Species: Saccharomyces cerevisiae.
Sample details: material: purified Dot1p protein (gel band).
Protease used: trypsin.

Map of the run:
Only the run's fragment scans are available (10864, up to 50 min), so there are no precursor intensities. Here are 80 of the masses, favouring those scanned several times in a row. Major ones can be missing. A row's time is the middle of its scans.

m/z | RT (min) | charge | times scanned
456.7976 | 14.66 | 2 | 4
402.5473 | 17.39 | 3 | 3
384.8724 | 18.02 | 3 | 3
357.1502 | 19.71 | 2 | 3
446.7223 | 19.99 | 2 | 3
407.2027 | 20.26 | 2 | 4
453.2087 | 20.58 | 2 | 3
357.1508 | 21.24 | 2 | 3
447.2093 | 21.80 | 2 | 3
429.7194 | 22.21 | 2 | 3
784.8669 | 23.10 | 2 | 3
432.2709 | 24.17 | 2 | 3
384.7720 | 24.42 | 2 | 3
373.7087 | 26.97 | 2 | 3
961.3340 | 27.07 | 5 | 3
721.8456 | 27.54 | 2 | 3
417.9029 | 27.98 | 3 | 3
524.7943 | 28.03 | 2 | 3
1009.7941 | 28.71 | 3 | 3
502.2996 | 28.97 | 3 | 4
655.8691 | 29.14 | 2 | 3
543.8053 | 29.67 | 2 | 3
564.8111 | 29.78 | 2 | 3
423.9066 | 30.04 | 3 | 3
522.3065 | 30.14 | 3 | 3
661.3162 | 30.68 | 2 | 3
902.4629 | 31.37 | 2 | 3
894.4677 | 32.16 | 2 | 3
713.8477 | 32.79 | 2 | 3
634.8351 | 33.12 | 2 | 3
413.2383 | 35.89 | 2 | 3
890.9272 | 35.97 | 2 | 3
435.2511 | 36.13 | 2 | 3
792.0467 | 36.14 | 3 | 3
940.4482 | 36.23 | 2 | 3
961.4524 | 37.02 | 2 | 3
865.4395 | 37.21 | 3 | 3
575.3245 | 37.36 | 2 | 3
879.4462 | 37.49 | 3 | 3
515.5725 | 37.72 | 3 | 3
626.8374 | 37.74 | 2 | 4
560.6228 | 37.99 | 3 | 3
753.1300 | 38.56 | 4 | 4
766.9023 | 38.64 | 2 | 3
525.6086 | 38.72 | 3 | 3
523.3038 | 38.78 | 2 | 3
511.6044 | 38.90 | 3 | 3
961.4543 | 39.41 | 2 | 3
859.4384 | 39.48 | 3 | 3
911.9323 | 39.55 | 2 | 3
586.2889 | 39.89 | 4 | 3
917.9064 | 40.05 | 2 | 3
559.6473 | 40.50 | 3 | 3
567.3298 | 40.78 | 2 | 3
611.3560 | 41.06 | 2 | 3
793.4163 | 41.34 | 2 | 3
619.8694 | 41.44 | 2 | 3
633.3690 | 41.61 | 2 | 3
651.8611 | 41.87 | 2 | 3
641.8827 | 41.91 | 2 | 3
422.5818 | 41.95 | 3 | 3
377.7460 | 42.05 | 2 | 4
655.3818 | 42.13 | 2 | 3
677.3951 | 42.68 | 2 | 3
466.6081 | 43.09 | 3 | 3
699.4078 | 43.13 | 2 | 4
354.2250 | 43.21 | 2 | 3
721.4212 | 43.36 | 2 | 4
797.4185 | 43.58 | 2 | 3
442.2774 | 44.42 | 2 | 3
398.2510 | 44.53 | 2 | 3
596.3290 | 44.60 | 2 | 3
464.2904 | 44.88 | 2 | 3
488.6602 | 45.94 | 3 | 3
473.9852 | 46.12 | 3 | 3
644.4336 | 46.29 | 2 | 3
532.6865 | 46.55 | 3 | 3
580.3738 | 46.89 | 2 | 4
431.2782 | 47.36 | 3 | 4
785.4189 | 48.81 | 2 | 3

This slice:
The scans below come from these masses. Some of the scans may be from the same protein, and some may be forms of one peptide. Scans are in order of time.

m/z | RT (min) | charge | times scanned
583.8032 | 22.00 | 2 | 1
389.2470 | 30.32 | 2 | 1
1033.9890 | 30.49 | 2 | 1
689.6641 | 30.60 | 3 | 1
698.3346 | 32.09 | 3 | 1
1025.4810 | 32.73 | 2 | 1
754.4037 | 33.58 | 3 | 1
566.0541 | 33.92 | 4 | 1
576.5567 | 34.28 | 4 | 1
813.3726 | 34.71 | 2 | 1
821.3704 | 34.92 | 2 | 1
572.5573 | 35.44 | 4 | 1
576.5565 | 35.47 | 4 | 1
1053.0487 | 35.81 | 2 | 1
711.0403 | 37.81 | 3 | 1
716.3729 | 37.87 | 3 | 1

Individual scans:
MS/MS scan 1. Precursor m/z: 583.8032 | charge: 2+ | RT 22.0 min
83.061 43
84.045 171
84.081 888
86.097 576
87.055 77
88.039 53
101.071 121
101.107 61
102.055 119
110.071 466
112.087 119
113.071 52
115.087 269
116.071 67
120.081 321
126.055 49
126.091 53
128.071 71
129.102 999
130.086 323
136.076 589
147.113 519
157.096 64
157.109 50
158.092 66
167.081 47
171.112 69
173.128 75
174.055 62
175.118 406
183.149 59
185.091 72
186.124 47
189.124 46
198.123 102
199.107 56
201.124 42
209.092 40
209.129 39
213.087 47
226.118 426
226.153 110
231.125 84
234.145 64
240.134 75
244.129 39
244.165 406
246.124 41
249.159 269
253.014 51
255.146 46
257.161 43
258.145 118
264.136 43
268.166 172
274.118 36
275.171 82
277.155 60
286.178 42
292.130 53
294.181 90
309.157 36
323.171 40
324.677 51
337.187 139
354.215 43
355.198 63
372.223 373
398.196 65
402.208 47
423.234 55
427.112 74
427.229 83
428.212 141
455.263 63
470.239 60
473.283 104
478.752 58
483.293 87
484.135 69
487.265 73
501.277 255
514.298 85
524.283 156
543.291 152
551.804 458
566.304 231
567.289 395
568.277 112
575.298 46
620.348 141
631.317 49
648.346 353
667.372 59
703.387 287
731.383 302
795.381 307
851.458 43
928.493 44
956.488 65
Proposed peptide: RSSAVFM(+15.99)PQK
Confidence: very strong
Peak assignments: 147.113: y1 | 275.171: y2 | 372.223: y3 | 402.208: b4 | 501.277: b5 | 648.346: b6 | 324.677: b6^2 | 795.381: b7 | 398.196: b7^2 | 129.102: y1-H2O | 130.086: y1-NH3 | 257.161: y2-H2O | 258.145: y2-NH3 | 354.215: y3-H2O | 355.198: y3-NH3 | 455.263: y4-CH4SO | 631.317: b6-NH3 | 731.383: b7-CH4SO | 956.488: b9-CH4SO | 473.283: a5 | 620.348: a6 | 551.804: p-CH4SO^2 | 84.045: immonium Q-NH3 | 84.081: immonium K-NH3 | 101.071: immonium Q | 101.107: immonium K | 112.087: immonium R-NH3 | 120.081: immonium F

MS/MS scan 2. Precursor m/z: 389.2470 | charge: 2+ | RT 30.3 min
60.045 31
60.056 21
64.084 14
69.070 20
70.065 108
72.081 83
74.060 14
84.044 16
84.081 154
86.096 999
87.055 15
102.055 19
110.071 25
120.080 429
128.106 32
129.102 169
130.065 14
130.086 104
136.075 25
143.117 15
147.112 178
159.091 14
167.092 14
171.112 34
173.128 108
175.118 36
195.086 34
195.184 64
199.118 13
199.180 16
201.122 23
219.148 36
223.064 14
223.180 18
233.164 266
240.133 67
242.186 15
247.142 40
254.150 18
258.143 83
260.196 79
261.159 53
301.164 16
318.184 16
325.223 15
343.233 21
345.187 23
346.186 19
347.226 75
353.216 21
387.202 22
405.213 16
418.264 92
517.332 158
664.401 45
Proposed peptide: LFVASIK
Confidence: very strong
Peak assignments: 147.112: y1 | 260.196: y2 | 347.226: y3 | 418.264: y4 | 517.332: y5 | 664.401: y6 | 261.159: b2 | 129.102: y1-H2O | 130.086: y1-NH3 | 242.186: y2-H2O | 201.122: y4-NH3^2 | 233.164: a2 | 143.117: internal-VA-CO | 171.112: internal-VA | 219.148: internal-FV-CO | 240.133: internal-VAS-H2O | 247.142: internal-FV | 258.143: internal-VAS | 405.213: internal-FVAS | 60.045: immonium S | 72.081: immonium V | 84.081: immonium K-NH3 | 86.096: immonium L/I | 120.080: immonium F

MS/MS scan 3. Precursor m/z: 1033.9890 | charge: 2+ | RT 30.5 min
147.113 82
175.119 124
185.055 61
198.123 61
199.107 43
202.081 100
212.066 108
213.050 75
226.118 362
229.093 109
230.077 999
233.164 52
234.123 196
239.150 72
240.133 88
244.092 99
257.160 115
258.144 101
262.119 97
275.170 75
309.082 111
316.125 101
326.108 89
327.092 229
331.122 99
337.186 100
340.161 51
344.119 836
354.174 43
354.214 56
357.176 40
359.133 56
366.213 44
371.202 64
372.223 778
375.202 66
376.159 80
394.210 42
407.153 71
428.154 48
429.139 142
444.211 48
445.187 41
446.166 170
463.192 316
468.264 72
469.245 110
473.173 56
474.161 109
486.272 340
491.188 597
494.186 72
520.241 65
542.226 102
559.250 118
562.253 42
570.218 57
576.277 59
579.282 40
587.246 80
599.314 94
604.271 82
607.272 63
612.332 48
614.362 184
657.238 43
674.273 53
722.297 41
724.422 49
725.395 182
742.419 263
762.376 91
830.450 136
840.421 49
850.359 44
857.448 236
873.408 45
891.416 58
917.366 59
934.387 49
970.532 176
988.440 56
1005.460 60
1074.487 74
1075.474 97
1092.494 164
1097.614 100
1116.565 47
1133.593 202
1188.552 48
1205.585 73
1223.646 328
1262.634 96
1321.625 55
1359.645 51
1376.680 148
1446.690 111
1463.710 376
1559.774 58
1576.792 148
Proposed peptide: DNNFLSNEYLDQKNPQK
Confidence: very strong
Peak assignments: 147.113: y1 | 275.170: y2 | 372.223: y3 | 614.362: y5 | 742.419: y6 | 857.448: y7 | 970.532: y8 | 1133.593: y9 | 1262.634: y10 | 1376.680: y11 | 1463.710: y12 | 1576.792: y13 | 230.077: b2 | 344.119: b3 | 491.188: b4 | 604.271: b5 | 934.387: b8 | 257.160: y2-H2O | 258.144: y2-NH3 | 354.214: y3-H2O | 725.395: y6-NH3 | 840.421: y7-NH3 | 1116.565: y9-NH3 | 1359.645: y11-NH3 | 1446.690: y12-NH3 | 1559.774: y13-NH3 | 212.066: b2-H2O | 213.050: b2-NH3 | 326.108: b3-H2O | 327.092: b3-NH3 | 473.173: b4-H2O | 474.161: b4-NH3 | 587.246: b5-NH3 | 674.273: b6-NH3 | 917.366: b8-NH3 | 202.081: a2 | 316.125: a3 | 463.192: a4 | 576.277: a5 | 198.123: internal-PQ-CO | 226.118: internal-PQ | 229.093: internal-NN | 234.123: internal-NF-CO | 244.092: internal-NE | 262.119: internal-NF | 331.122: internal-SNE | 340.161: internal-NPQ | 357.176: internal-LDQ | 371.202: internal-QKN | 375.202: internal-NFL | 376.159: internal-NNF | 407.153: internal-NEY | 444.211: internal-LSNE | 494.186: internal-SNEY | 520.241: internal-NEYL

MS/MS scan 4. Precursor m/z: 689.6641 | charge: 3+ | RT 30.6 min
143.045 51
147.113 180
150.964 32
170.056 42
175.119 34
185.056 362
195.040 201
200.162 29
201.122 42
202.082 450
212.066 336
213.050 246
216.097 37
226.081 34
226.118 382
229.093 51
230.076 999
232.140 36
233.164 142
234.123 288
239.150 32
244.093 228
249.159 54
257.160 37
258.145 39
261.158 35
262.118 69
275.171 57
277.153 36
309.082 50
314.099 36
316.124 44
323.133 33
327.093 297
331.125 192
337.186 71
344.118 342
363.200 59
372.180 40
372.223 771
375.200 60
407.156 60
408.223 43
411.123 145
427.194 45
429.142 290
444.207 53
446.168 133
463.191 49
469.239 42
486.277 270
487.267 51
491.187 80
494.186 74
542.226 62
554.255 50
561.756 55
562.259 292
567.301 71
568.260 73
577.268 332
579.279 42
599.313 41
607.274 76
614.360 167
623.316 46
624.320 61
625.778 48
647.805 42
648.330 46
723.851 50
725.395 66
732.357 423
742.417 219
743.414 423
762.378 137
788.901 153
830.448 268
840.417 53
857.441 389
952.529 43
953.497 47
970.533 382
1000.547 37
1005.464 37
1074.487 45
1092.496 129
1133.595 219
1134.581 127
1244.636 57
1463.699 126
Same neutral mass as scan 3, in a different charge state and at about the same time. Recurring here: that scan's y2, y3, y5, y6, y7, y8, y9 and y12.
Proposed peptide: DNNFLSNEYLDQKNPQK
Confidence: very strong
Peak assignments: 147.113: y1 | 275.171: y2 | 372.223: y3 | 614.360: y5 | 742.417: y6 | 857.441: y7 | 970.533: y8 | 1133.595: y9 | 567.301: y9^2 | 1463.699: y12 | 732.357: y12^2 | 788.901: y13^2 | 230.076: b2 | 344.118: b3 | 491.187: b4 | 257.160: y2-H2O | 258.145: y2-NH3 | 469.239: y4-NH3 | 725.395: y6-NH3 | 363.200: y6-NH3^2 | 840.417: y7-NH3 | 952.529: y8-H2O | 953.497: y8-NH3 | 1244.636: y10-H2O | 623.316: y10-NH3^2 | 723.851: y12-NH3^2 | 212.066: b2-H2O | 213.050: b2-NH3 | 327.093: b3-NH3 | 202.082: a2 | 316.124: a3 | 463.191: a4 | 201.122: internal-LS | 216.097: internal-NE-CO | 226.081: internal-NE-H2O | 226.118: internal-PQ | 229.093: internal-NN | 233.164: internal-FL-CO | 234.123: internal-NF-CO | 244.093: internal-NE | 249.159: internal-YL-CO | 261.158: internal-FL | 262.118: internal-NF | 277.153: internal-YL | 331.125: internal-SNE | 375.200: internal-NFL | 407.156: internal-NEY | 444.207: internal-LSNE | 494.186: internal-SNEY

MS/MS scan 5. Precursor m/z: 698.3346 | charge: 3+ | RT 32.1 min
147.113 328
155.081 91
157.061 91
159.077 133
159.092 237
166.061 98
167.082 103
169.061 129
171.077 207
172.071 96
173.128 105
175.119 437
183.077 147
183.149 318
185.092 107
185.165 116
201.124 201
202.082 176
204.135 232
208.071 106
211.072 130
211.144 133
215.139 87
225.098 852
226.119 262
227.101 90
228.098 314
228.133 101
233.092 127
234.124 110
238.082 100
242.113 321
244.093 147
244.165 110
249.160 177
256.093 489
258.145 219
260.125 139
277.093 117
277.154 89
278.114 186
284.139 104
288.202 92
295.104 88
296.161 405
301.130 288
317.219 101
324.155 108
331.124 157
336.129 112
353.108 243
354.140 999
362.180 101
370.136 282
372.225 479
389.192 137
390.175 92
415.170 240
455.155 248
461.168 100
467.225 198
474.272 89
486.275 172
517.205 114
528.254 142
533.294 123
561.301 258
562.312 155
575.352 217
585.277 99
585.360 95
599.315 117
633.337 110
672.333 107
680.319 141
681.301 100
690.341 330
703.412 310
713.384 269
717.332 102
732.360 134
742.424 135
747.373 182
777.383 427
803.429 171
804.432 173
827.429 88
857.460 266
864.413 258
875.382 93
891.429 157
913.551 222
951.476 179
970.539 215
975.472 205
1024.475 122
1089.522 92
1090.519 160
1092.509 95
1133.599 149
Relative to scan 4, the neutral mass is about 26.01 Da heavier. The peaks in common include that scan's y1, y3, y6, y7, y8, y9 and y12^2. Shifted by that mass: scan 4's b2 to 256.093, b3 to 370.136, b4 to 517.205.
Proposed peptide: (+26.02)-DNNFLSNEYLDQKNPQK
Confidence: strong
Peak assignments: 147.113: y1 | 372.225: y3 | 486.275: y4 | 742.424: y6 | 857.460: y7 | 970.539: y8 | 1133.599: y9 | 732.360: y12^2 | 256.093: b2 | 370.136: b3 | 517.205: b4 | 717.332: b6 | 258.145: y2-NH3 | 238.082: b2-H2O | 353.108: b3-NH3 | 228.098: a2 | 331.124: internal-SNE

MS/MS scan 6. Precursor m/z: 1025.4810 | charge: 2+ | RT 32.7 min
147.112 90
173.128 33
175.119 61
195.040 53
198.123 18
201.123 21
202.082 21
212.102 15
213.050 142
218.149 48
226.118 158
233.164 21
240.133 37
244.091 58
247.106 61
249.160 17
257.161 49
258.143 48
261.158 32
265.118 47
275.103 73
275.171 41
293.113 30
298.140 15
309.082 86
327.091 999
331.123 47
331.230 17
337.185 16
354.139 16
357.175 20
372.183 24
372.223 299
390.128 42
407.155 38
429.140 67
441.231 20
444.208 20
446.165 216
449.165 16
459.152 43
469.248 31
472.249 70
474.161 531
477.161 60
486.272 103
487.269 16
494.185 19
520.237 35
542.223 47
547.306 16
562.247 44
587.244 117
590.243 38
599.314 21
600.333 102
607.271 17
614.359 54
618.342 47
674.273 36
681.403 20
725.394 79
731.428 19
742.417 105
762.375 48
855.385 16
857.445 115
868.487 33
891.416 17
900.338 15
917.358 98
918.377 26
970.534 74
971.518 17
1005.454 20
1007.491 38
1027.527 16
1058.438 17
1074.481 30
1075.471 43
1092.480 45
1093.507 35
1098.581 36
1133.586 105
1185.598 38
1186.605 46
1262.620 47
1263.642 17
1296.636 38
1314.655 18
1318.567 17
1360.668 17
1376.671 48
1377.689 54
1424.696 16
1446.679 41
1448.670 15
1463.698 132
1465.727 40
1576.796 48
Compared with scan 3, the neutral mass is about 17.02 Da lighter. Recurring here: scan 3's y6, y7, y8, y9, y10, y11, y12 and y13. Moved by the same mass: that scan's b4 to 474.161, b5 to 587.244, b8 to 917.358.
Proposed peptide: DN(-17.03)NFLSNEYLDQKNPQK
Confidence: moderate
Could also be: DNN(-17.03)FLSNEYLDQKNPQK (very weak)
Peak assignments (first sequence): 147.112: y1 | 275.171: y2 | 372.223: y3 | 486.272: y4 | 614.359: y5 | 742.417: y6 | 857.445: y7 | 970.534: y8 | 1133.586: y9 | 1262.620: y10 | 1376.671: y11 | 1463.698: y12 | 1576.796: y13 | 213.050: b2 | 327.091: b3 | 474.161: b4 | 587.244: b5 | 674.273: b6 | 917.358: b8 | 257.161: y2-H2O | 258.143: y2-NH3 | 725.394: y6-NH3 | 1446.679: y12-NH3 | 195.040: b2-H2O | 309.082: b3-H2O | 900.338: b8-NH3 | 446.165: a4 | 173.128: internal-LS-CO | 198.123: internal-PQ-CO | 201.123: internal-LS | 202.082: internal-SN | 212.102: internal-NP | 226.118: internal-PQ | 233.164: internal-FL-CO | 244.091: internal-NE | 261.158: internal-FL | 265.118: internal-EY-CO | 275.103: internal-EY-H2O | 293.113: internal-EY | 331.123: internal-SNE | 357.175: internal-LDQ | 407.155: internal-NEY | 444.208: internal-LSNE | 494.185: internal-SNEY | 520.237: internal-NEYL

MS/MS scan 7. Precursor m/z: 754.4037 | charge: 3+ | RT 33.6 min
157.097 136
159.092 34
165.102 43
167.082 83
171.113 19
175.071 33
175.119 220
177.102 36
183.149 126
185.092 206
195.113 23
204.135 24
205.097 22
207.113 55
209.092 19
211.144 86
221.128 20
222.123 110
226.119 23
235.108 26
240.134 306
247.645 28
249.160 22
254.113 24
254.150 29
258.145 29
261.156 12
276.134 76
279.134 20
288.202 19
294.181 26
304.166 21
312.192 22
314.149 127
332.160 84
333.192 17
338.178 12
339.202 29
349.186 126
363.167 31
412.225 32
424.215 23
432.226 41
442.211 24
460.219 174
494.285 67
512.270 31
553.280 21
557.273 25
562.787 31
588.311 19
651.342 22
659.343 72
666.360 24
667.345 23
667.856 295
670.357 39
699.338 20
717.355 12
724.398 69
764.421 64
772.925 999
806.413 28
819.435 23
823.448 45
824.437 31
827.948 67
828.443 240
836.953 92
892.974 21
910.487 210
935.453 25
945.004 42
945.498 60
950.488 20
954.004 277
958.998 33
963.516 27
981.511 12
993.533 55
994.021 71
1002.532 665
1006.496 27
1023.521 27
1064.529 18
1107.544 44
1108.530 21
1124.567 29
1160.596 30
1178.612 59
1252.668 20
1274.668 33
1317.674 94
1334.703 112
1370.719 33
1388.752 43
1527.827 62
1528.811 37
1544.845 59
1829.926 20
Proposed peptide: EKPSFQPLPLTAESLEYRR
Confidence: very strong
Peak assignments: 175.119: y1 | 494.285: y3 | 247.645: y3^2 | 823.448: y6 | 412.225: y6^2 | 1023.521: y8 | 512.270: y8^2 | 1124.567: y9 | 562.787: y9^2 | 1334.703: y11 | 667.856: y11^2 | 724.398: y12^2 | 1544.845: y13 | 772.925: y13^2 | 836.953: y14^2 | 910.487: y15^2 | 954.004: y16^2 | 1002.532: y17^2 | 258.145: b2 | 717.355: b6 | 806.413: y6-NH3 | 935.453: y7-NH3 | 1006.496: y8-NH3 | 1107.544: y9-NH3 | 1317.674: y11-NH3 | 659.343: y11-NH3^2 | 1527.827: y13-NH3 | 827.948: y14-H2O^2 | 828.443: y14-NH3^2 | 945.004: y16-H2O^2 | 945.498: y16-NH3^2 | 993.533: y17-H2O^2 | 994.021: y17-NH3^2 | 240.134: b2-H2O | 424.215: b4-H2O | 157.097: internal-PS-CO | 167.082: internal-PS-H2O | 183.149: internal-PL-CO | 185.092: internal-PS | 207.113: internal-SF-CO | 211.144: internal-PL | 226.119: internal-QP | 235.108: internal-SF | 276.134: internal-FQ | 294.181: internal-PLT-H2O | 312.192: internal-PLT | 314.149: internal-PSF-H2O | 332.160: internal-PSF | 339.202: internal-QPL | 363.167: internal-SFQ | 460.219: internal-PSFQ | 557.273: internal-PSFQP | 670.357: internal-PSFQPL

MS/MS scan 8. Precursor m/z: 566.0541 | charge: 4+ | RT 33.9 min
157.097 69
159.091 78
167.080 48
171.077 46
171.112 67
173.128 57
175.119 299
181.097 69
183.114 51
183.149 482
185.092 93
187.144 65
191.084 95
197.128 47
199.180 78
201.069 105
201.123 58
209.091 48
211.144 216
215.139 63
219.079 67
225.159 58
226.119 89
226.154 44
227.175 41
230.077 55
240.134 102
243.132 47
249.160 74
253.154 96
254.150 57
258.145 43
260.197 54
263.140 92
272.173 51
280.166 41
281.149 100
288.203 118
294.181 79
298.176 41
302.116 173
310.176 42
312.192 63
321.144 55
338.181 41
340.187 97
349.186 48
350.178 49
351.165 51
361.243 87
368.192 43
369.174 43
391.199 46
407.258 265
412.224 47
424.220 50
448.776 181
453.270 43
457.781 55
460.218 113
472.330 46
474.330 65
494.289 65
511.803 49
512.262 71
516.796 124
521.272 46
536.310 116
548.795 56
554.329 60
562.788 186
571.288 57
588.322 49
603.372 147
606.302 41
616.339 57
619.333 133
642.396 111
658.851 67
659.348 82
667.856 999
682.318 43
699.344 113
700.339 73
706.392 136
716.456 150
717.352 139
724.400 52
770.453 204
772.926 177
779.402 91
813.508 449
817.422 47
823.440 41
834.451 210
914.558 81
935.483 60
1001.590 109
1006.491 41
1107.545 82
Same neutral mass as scan 7, at another charge and at about the same time. Shared peaks include scan 7's y3, y6, y6^2, y8^2, y9^2, y11^2, y12^2 and y13^2.
Proposed peptide: EKPSFQPLPLTAESLEYRR
Confidence: very strong
Peak assignments: 175.119: y1 | 494.289: y3 | 823.440: y6 | 412.224: y6^2 | 512.262: y8^2 | 562.788: y9^2 | 619.333: y10^2 | 667.856: y11^2 | 724.400: y12^2 | 772.926: y13^2 | 258.145: b2 | 717.352: b6 | 606.302: y4-NH3 | 1006.491: y8-NH3 | 1107.545: y9-NH3 | 658.851: y11-H2O^2 | 659.348: y11-NH3^2 | 240.134: b2-H2O | 424.220: b4-H2O | 571.288: b5-H2O | 699.344: b6-H2O | 700.339: b6-NH3 | 350.178: b6-H2O^2 | 294.181: internal-PLT-H2O | 312.192: internal-PLT | 460.218: internal-PSFQ

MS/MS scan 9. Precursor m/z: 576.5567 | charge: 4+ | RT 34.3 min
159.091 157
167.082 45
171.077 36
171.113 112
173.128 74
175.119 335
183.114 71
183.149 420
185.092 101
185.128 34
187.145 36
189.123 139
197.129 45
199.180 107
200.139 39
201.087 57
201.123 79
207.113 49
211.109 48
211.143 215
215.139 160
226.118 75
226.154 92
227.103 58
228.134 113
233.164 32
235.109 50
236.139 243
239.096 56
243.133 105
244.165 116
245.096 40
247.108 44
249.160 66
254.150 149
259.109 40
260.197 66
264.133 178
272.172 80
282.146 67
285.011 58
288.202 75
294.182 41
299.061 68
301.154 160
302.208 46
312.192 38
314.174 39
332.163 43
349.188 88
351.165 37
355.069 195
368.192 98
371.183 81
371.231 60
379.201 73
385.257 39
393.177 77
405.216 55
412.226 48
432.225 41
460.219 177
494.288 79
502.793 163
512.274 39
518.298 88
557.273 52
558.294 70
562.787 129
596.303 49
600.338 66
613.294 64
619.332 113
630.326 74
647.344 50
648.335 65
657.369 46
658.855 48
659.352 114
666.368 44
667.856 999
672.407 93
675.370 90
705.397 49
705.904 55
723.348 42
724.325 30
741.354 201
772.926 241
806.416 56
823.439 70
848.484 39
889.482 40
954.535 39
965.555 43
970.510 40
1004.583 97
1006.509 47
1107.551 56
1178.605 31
Relative to scan 7, the neutral mass is about 42.01 Da heavier. Shared peaks include that scan's y1, y3, y6, y6^2, y9^2, y11^2 and y13^2.
Proposed peptide: (+42.01)-EKPSFQPLPLTAESLEYRR
Confidence: strong
Peak assignments: 175.119: y1 | 494.288: y3 | 823.439: y6 | 412.226: y6^2 | 562.787: y9^2 | 619.332: y10^2 | 667.856: y11^2 | 772.926: y13^2 | 806.416: y6-NH3 | 1006.509: y8-NH3 | 1107.551: y9-NH3 | 658.855: y11-H2O^2 | 659.352: y11-NH3^2 | 282.146: b2-H2O | 379.201: b3-H2O | 613.294: b5-H2O | 741.354: b6-H2O | 371.183: b6-H2O^2 | 294.182: internal-PLT-H2O | 312.192: internal-PLT | 332.163: internal-PSF | 460.219: internal-PSFQ | 512.274: internal-PLTAE | 557.273: internal-PSFQP

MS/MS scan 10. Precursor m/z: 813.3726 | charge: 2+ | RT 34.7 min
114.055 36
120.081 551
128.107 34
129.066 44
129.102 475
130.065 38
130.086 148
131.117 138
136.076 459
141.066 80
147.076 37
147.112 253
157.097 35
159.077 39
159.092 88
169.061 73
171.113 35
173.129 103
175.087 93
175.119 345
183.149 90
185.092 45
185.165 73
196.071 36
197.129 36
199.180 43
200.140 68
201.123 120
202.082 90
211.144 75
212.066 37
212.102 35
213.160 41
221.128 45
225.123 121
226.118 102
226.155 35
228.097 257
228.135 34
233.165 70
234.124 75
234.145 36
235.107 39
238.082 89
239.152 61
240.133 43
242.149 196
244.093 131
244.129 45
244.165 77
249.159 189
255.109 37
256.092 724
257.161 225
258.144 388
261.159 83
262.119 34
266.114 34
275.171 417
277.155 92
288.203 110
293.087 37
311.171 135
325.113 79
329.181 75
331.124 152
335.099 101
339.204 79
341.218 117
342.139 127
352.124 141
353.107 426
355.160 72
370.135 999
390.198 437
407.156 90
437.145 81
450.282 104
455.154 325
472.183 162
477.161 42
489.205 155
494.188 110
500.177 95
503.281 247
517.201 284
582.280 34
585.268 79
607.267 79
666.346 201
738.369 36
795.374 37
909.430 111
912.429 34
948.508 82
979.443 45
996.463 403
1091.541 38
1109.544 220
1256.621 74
Compared with scan 5, the neutral mass is about 467.25 Da lighter. Recurring here: that scan's b2, b3, b4 and y1. Shifted by that mass: that scan's y6 to 275.171 (y2 here), y7 to 390.198 (y3 here), y8 to 503.281 (y4 here), y9 to 666.346 (y5 here).
Proposed peptide: (+26.02)-DNNFLSNEYLDQK
Confidence: moderate
Peak assignments: 147.112: y1 | 275.171: y2 | 390.198: y3 | 503.281: y4 | 666.346: y5 | 909.430: y7 | 996.463: y8 | 1109.544: y9 | 1256.621: y10 | 256.092: b2 | 370.135: b3 | 517.201: b4 | 129.102: y1-H2O | 130.086: y1-NH3 | 257.161: y2-H2O | 258.144: y2-NH3 | 979.443: y8-NH3 | 1091.541: y9-H2O | 238.082: b2-H2O | 352.124: b3-H2O | 353.107: b3-NH3 | 500.177: b4-NH3 | 114.055: a1 | 228.097: a2 | 342.139: a3 | 489.205: a4 | 173.129: internal-LS-CO | 201.123: internal-LS | 202.082: internal-SN | 233.165: internal-FL-CO | 234.124: internal-NF-CO | 244.093: internal-NE | 249.159: internal-YL-CO | 261.159: internal-FL | 262.119: internal-NF | 277.155: internal-YL | 331.124: internal-SNE | 407.156: internal-NEY | 494.188: internal-SNEY | 120.081: immonium F | 136.076: immonium Y

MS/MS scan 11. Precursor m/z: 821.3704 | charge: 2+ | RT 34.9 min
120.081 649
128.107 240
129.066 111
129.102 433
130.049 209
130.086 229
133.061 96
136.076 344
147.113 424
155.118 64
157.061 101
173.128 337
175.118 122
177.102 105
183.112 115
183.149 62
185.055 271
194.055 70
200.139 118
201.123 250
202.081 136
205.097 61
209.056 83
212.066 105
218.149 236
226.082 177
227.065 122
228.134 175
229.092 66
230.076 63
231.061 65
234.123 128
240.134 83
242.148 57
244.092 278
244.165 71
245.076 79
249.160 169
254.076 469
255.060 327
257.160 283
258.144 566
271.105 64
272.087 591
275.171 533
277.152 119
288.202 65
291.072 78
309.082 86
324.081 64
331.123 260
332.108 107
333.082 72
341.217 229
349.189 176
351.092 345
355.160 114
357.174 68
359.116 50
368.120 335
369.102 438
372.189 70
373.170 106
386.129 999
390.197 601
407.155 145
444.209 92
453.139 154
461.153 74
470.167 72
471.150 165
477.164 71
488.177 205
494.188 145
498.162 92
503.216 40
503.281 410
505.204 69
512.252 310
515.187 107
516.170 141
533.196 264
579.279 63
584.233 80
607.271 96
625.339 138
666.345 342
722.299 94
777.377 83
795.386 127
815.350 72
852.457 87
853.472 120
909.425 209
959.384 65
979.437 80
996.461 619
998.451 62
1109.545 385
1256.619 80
Proposed peptide: no peptide assigned

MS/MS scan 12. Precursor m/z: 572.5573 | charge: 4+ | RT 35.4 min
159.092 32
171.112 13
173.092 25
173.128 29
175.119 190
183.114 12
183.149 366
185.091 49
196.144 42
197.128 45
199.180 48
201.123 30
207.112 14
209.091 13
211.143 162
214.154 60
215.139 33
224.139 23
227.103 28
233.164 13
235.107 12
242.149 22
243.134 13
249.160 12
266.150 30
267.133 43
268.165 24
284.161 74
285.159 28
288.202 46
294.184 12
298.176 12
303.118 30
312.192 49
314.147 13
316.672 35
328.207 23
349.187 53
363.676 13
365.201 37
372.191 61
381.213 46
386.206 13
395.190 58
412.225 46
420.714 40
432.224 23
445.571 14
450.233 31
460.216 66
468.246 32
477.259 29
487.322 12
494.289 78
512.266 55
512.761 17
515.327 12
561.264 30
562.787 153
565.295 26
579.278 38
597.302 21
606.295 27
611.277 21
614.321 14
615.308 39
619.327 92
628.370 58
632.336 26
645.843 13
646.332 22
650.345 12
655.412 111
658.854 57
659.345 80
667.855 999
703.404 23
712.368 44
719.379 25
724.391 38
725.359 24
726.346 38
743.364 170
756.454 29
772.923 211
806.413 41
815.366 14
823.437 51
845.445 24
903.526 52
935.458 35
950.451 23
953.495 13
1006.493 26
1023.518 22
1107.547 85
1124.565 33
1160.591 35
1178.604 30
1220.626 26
Against scan 7, the neutral mass is about 26.01 Da heavier. Recurring here: that scan's y6^2, y8, y8^2, y9, y9^2, y11^2, y12^2 and y13^2. Shifted by that mass: that scan's b2 to 284.161, b6 to 743.364.
Proposed peptide: (+26.02)-EKPSFQPLPLTAESLEYRR
Confidence: strong
Peak assignments: 175.119: y1 | 494.289: y3 | 823.437: y6 | 412.225: y6^2 | 1023.518: y8 | 512.266: y8^2 | 1124.565: y9 | 562.787: y9^2 | 619.327: y10^2 | 667.855: y11^2 | 445.571: y11^3 | 724.391: y12^2 | 772.923: y13^2 | 284.161: b2 | 381.213: b3 | 468.246: b4 | 615.308: b5 | 743.364: b6 | 372.191: b6^2 | 420.714: b7^2 | 953.495: b8 | 477.259: b8^2 | 606.295: y4-NH3 | 719.379: y5-NH3 | 806.413: y6-NH3 | 935.458: y7-NH3 | 1006.493: y8-NH3 | 1107.547: y9-NH3 | 1220.626: y10-NH3 | 658.854: y11-H2O^2 | 659.345: y11-NH3^2 | 266.150: b2-H2O | 267.133: b2-NH3 | 450.233: b4-H2O | 597.302: b5-H2O | 725.359: b6-H2O | 726.346: b6-NH3 | 363.676: b6-NH3^2 | 173.092: internal-TA | 173.128: internal-SL-CO | 183.114: internal-SL-H2O | 183.149: internal-PL-CO | 185.091: internal-PS | 197.128: internal-LT-H2O | 201.123: internal-SL | 207.112: internal-SF-CO | 211.143: internal-PL | 215.139: internal-LT | 235.107: internal-SF | 243.134: internal-LE | 312.192: internal-PLT | 460.216: internal-PSFQ

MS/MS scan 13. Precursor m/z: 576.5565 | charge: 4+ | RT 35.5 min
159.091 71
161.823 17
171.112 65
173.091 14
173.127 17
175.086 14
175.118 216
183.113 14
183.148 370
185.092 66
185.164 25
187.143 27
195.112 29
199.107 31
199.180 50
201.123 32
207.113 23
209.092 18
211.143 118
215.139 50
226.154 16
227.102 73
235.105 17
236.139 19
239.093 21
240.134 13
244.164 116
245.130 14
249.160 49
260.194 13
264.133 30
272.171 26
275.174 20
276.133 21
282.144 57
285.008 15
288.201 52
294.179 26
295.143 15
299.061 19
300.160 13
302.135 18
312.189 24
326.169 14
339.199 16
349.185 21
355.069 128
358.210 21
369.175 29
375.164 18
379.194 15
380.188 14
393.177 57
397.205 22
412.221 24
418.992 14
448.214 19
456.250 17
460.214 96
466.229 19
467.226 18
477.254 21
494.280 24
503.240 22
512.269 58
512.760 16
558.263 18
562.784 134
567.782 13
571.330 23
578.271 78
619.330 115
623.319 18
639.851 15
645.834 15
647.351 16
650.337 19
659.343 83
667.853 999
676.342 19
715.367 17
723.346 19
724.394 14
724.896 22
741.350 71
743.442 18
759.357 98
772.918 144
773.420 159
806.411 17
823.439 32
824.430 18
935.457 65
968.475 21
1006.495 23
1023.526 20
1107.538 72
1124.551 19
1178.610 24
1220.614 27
Same precursor as scan 9. Recurring here: that scan's y1, y3, y6, y6^2, y9^2, y10^2, y11^2 and y13^2.
Proposed peptide: (+42.01)-EKPSFQPLPLTAESLEYRR
Confidence: strong
Peak assignments: 175.118: y1 | 494.280: y3 | 623.319: y4 | 823.439: y6 | 412.221: y6^2 | 1023.526: y8 | 512.269: y8^2 | 1124.551: y9 | 562.784: y9^2 | 619.330: y10^2 | 667.853: y11^2 | 724.394: y12^2 | 772.918: y13^2 | 397.205: b3 | 199.107: b3^2 | 759.357: b6 | 380.188: b6^2 | 477.254: y3-NH3 | 806.411: y6-NH3 | 935.457: y7-NH3 | 1006.495: y8-NH3 | 1107.538: y9-NH3 | 1220.614: y10-NH3 | 659.343: y11-NH3^2 | 282.144: b2-H2O | 379.194: b3-H2O | 466.229: b4-H2O | 741.350: b6-H2O | 173.091: internal-TA | 173.127: internal-SL-CO | 183.113: internal-SL-H2O | 183.148: internal-PL-CO | 185.092: internal-PS | 187.143: internal-LT-CO | 201.123: internal-SL | 207.113: internal-SF-CO | 211.143: internal-PL | 215.139: internal-LT | 226.154: internal-KP | 235.105: internal-SF | 276.133: internal-FQ | 294.179: internal-PLT-H2O | 302.135: internal-TAE | 312.189: internal-PLT | 339.199: internal-QPL | 460.214: internal-PSFQ | 724.896: y12^2 13C | 773.420: y13^2 13C

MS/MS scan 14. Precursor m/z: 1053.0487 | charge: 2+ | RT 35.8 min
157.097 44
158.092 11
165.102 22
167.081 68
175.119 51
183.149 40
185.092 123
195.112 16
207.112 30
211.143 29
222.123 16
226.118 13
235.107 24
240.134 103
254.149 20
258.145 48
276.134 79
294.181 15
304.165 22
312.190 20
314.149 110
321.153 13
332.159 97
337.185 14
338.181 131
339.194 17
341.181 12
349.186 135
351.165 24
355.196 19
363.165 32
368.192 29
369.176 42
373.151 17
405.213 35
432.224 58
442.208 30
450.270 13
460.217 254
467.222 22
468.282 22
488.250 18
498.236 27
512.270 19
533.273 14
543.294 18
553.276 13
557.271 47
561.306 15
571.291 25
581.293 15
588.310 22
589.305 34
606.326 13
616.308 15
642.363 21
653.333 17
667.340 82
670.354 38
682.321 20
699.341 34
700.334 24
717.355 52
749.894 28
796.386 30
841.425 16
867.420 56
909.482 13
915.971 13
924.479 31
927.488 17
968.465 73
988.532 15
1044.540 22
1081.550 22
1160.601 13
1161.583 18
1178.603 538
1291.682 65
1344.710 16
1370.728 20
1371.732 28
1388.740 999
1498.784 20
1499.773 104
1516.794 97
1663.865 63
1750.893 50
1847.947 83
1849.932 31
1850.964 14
Compared with scan 8, this peptide measures about 156.10 Da lighter. Recurring here: that scan's b2, b6 and y1. Moved by the same mass: that scan's y3 to 338.181 (y2 here), y6 to 667.340 (y5 here).
Proposed peptide: EKPSFQPLPLTAESLEYR
Confidence: very strong
Peak assignments: 175.119: y1 | 338.181: y2 | 467.222: y3 | 667.340: y5 | 796.386: y6 | 867.420: y7 | 968.465: y8 | 1081.550: y9 | 1178.603: y10 | 1291.682: y11 | 1388.740: y12 | 1516.794: y13 | 1663.865: y14 | 1750.893: y15 | 1847.947: y16 | 924.479: y16^2 | 988.532: y17^2 | 258.145: b2 | 355.196: b3 | 717.355: b6 | 927.488: b8 | 158.092: y1-NH3 | 321.153: y2-NH3 | 1160.601: y10-H2O | 1161.583: y10-NH3 | 581.293: y10-NH3^2 | 1370.728: y12-H2O | 1498.784: y13-H2O | 1499.773: y13-NH3 | 749.894: y13-H2O^2 | 915.971: y16-NH3^2 | 240.134: b2-H2O | 337.185: b3-H2O | 571.291: b5-H2O | 699.341: b6-H2O | 700.334: b6-NH3 | 909.482: b8-H2O | 1044.540: p-NH3^2 | 157.097: internal-PS-CO | 167.081: internal-PS-H2O | 183.149: internal-PL-CO | 185.092: internal-PS | 207.112: internal-SF-CO | 211.143: internal-PL | 226.118: internal-QP | 235.107: internal-SF | 276.134: internal-FQ | 294.181: internal-PLT-H2O | 312.190: internal-PLT | 314.149: internal-PSF-H2O | 332.159: internal-PSF | 363.165: internal-SFQ | 460.217: internal-PSFQ | 512.270: internal-PLTAE | 557.271: internal-PSFQP | 670.354: internal-PSFQPL | 1371.732: y12-H2O 13C

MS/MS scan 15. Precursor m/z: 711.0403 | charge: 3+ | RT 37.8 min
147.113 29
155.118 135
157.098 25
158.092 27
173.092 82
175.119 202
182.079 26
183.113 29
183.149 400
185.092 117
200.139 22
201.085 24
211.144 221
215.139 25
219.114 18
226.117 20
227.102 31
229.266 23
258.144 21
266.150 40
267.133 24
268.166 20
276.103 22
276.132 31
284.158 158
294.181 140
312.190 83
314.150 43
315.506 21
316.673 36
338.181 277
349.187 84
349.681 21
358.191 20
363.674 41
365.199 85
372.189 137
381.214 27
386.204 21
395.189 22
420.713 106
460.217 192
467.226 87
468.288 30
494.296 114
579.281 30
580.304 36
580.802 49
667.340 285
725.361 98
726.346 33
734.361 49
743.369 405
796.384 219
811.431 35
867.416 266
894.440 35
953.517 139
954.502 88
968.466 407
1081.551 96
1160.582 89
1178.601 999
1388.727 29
Relative to scan 14, this peptide measures about 26.02 Da heavier. Recurring here: scan 14's y3, y5, y6, y7, y8, y9, y10 and y12. Shifted by that mass: scan 14's b2 to 284.158, b3 to 381.214, b6 to 743.369, b8 to 953.517.
Proposed peptide: (+26.02)-EKPSFQPLPLTAESLEYR
Confidence: strong
Peak assignments: 175.119: y1 | 338.181: y2 | 467.226: y3 | 580.304: y4 | 667.340: y5 | 796.384: y6 | 867.416: y7 | 968.466: y8 | 1081.551: y9 | 1178.601: y10 | 1388.727: y12 | 284.158: b2 | 381.214: b3 | 743.369: b6 | 372.189: b6^2 | 420.713: b7^2 | 953.517: b8 | 158.092: y1-NH3 | 1160.582: y10-H2O | 580.802: y10-H2O^2 | 266.150: b2-H2O | 267.133: b2-NH3 | 226.117: b4-NH3^2 | 725.361: b6-H2O | 726.346: b6-NH3 | 363.674: b6-NH3^2 | 157.098: internal-PS-CO | 173.092: internal-TA | 183.149: internal-PL-CO | 185.092: internal-PS | 201.085: internal-AE | 211.144: internal-PL | 215.139: internal-LT | 276.132: internal-FQ | 294.181: internal-PLT-H2O | 312.190: internal-PLT | 460.217: internal-PSFQ

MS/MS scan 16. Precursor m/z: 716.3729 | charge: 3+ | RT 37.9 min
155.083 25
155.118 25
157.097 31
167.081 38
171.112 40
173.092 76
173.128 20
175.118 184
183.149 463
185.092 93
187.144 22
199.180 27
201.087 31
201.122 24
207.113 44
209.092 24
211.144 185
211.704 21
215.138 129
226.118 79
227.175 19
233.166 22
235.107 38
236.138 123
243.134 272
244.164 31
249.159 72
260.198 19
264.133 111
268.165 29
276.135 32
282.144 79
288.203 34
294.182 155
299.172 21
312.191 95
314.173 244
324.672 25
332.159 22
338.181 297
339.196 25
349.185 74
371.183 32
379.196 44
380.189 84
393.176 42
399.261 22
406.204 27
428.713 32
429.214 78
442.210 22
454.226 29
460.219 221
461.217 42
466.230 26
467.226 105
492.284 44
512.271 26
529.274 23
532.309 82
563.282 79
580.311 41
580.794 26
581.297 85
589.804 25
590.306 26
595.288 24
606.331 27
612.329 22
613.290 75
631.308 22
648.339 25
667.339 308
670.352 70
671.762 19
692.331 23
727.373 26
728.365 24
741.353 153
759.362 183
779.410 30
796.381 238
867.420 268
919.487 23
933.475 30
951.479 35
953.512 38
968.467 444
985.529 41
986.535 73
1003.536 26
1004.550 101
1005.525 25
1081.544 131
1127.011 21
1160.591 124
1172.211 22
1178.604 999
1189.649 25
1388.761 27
Relative to scan 14, this peptide measures about 42.01 Da heavier. The peaks in common include that scan's y2, y3, y5, y6, y7, y8, y9 and y10. Shifted by that mass: that scan's b6 to 759.362.
Proposed peptide: (+42.01)-EKPSFQPLPLTAESLEYR
Confidence: strong
Peak assignments: 175.118: y1 | 338.181: y2 | 467.226: y3 | 580.311: y4 | 667.339: y5 | 796.381: y6 | 867.420: y7 | 968.467: y8 | 1081.544: y9 | 1178.604: y10 | 589.804: y10^2 | 631.308: b5 | 759.362: b6 | 380.189: b6^2 | 428.713: b7^2 | 563.282: y4-NH3 | 1160.591: y10-H2O | 580.794: y10-H2O^2 | 581.297: y10-NH3^2 | 282.144: b2-H2O | 379.196: b3-H2O | 466.230: b4-H2O | 613.290: b5-H2O | 741.353: b6-H2O | 371.183: b6-H2O^2 | 155.083: internal-TA-H2O | 157.097: internal-PS-CO | 167.081: internal-PS-H2O | 173.092: internal-TA | 173.128: internal-SL-CO | 183.149: internal-PL-CO | 185.092: internal-PS | 187.144: internal-LT-CO | 201.087: internal-AE | 201.122: internal-SL | 207.113: internal-SF-CO | 211.144: internal-PL | 215.138: internal-LT | 226.118: internal-QP | 235.107: internal-SF | 243.134: internal-LE | 276.135: internal-FQ | 294.182: internal-PLT-H2O | 312.191: internal-PLT | 332.159: internal-PSF | 460.219: internal-PSFQ | 512.271: internal-PLTAE | 670.352: internal-PSFQPL | 590.306: y10^2 13C

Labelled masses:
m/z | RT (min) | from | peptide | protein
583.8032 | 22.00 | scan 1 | RSSAVFM(+15.99)PQK | SSD1
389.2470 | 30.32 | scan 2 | LFVASIK | SSD1
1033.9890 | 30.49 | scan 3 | DNNFLSNEYLDQKNPQK | SSD1
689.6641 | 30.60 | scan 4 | DNNFLSNEYLDQKNPQK | SSD1
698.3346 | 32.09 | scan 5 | (+26.02)-DNNFLSNEYLDQKNPQK | SSD1
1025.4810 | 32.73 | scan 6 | DN(-17.03)NFLSNEYLDQKNPQK (uncertain) | SSD1, if the peptide is right
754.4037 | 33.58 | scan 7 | EKPSFQPLPLTAESLEYRR | SSD1
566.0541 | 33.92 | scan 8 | EKPSFQPLPLTAESLEYRR | SSD1
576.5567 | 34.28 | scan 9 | (+42.01)-EKPSFQPLPLTAESLEYRR | SSD1
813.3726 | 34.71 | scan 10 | (+26.02)-DNNFLSNEYLDQK (uncertain) | SSD1, if the peptide is right
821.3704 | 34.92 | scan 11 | unassigned | -
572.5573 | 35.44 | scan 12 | (+26.02)-EKPSFQPLPLTAESLEYRR | SSD1
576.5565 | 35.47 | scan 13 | (+42.01)-EKPSFQPLPLTAESLEYRR | SSD1
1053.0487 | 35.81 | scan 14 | EKPSFQPLPLTAESLEYR | SSD1
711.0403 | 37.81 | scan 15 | (+26.02)-EKPSFQPLPLTAESLEYR | SSD1
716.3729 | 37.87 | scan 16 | (+42.01)-EKPSFQPLPLTAESLEYR | SSD1

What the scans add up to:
- Scans 1, 2, 3, 4, 5, 7, 8, 9, 12, 13, 14, 15 and 16: 5 peptides of Protein SSD1 (SSD1, P24276). These scans cover residues 616-622, 655-690 and 750-759 of its 1250 residues. Scans 6 and 10 may belong here too.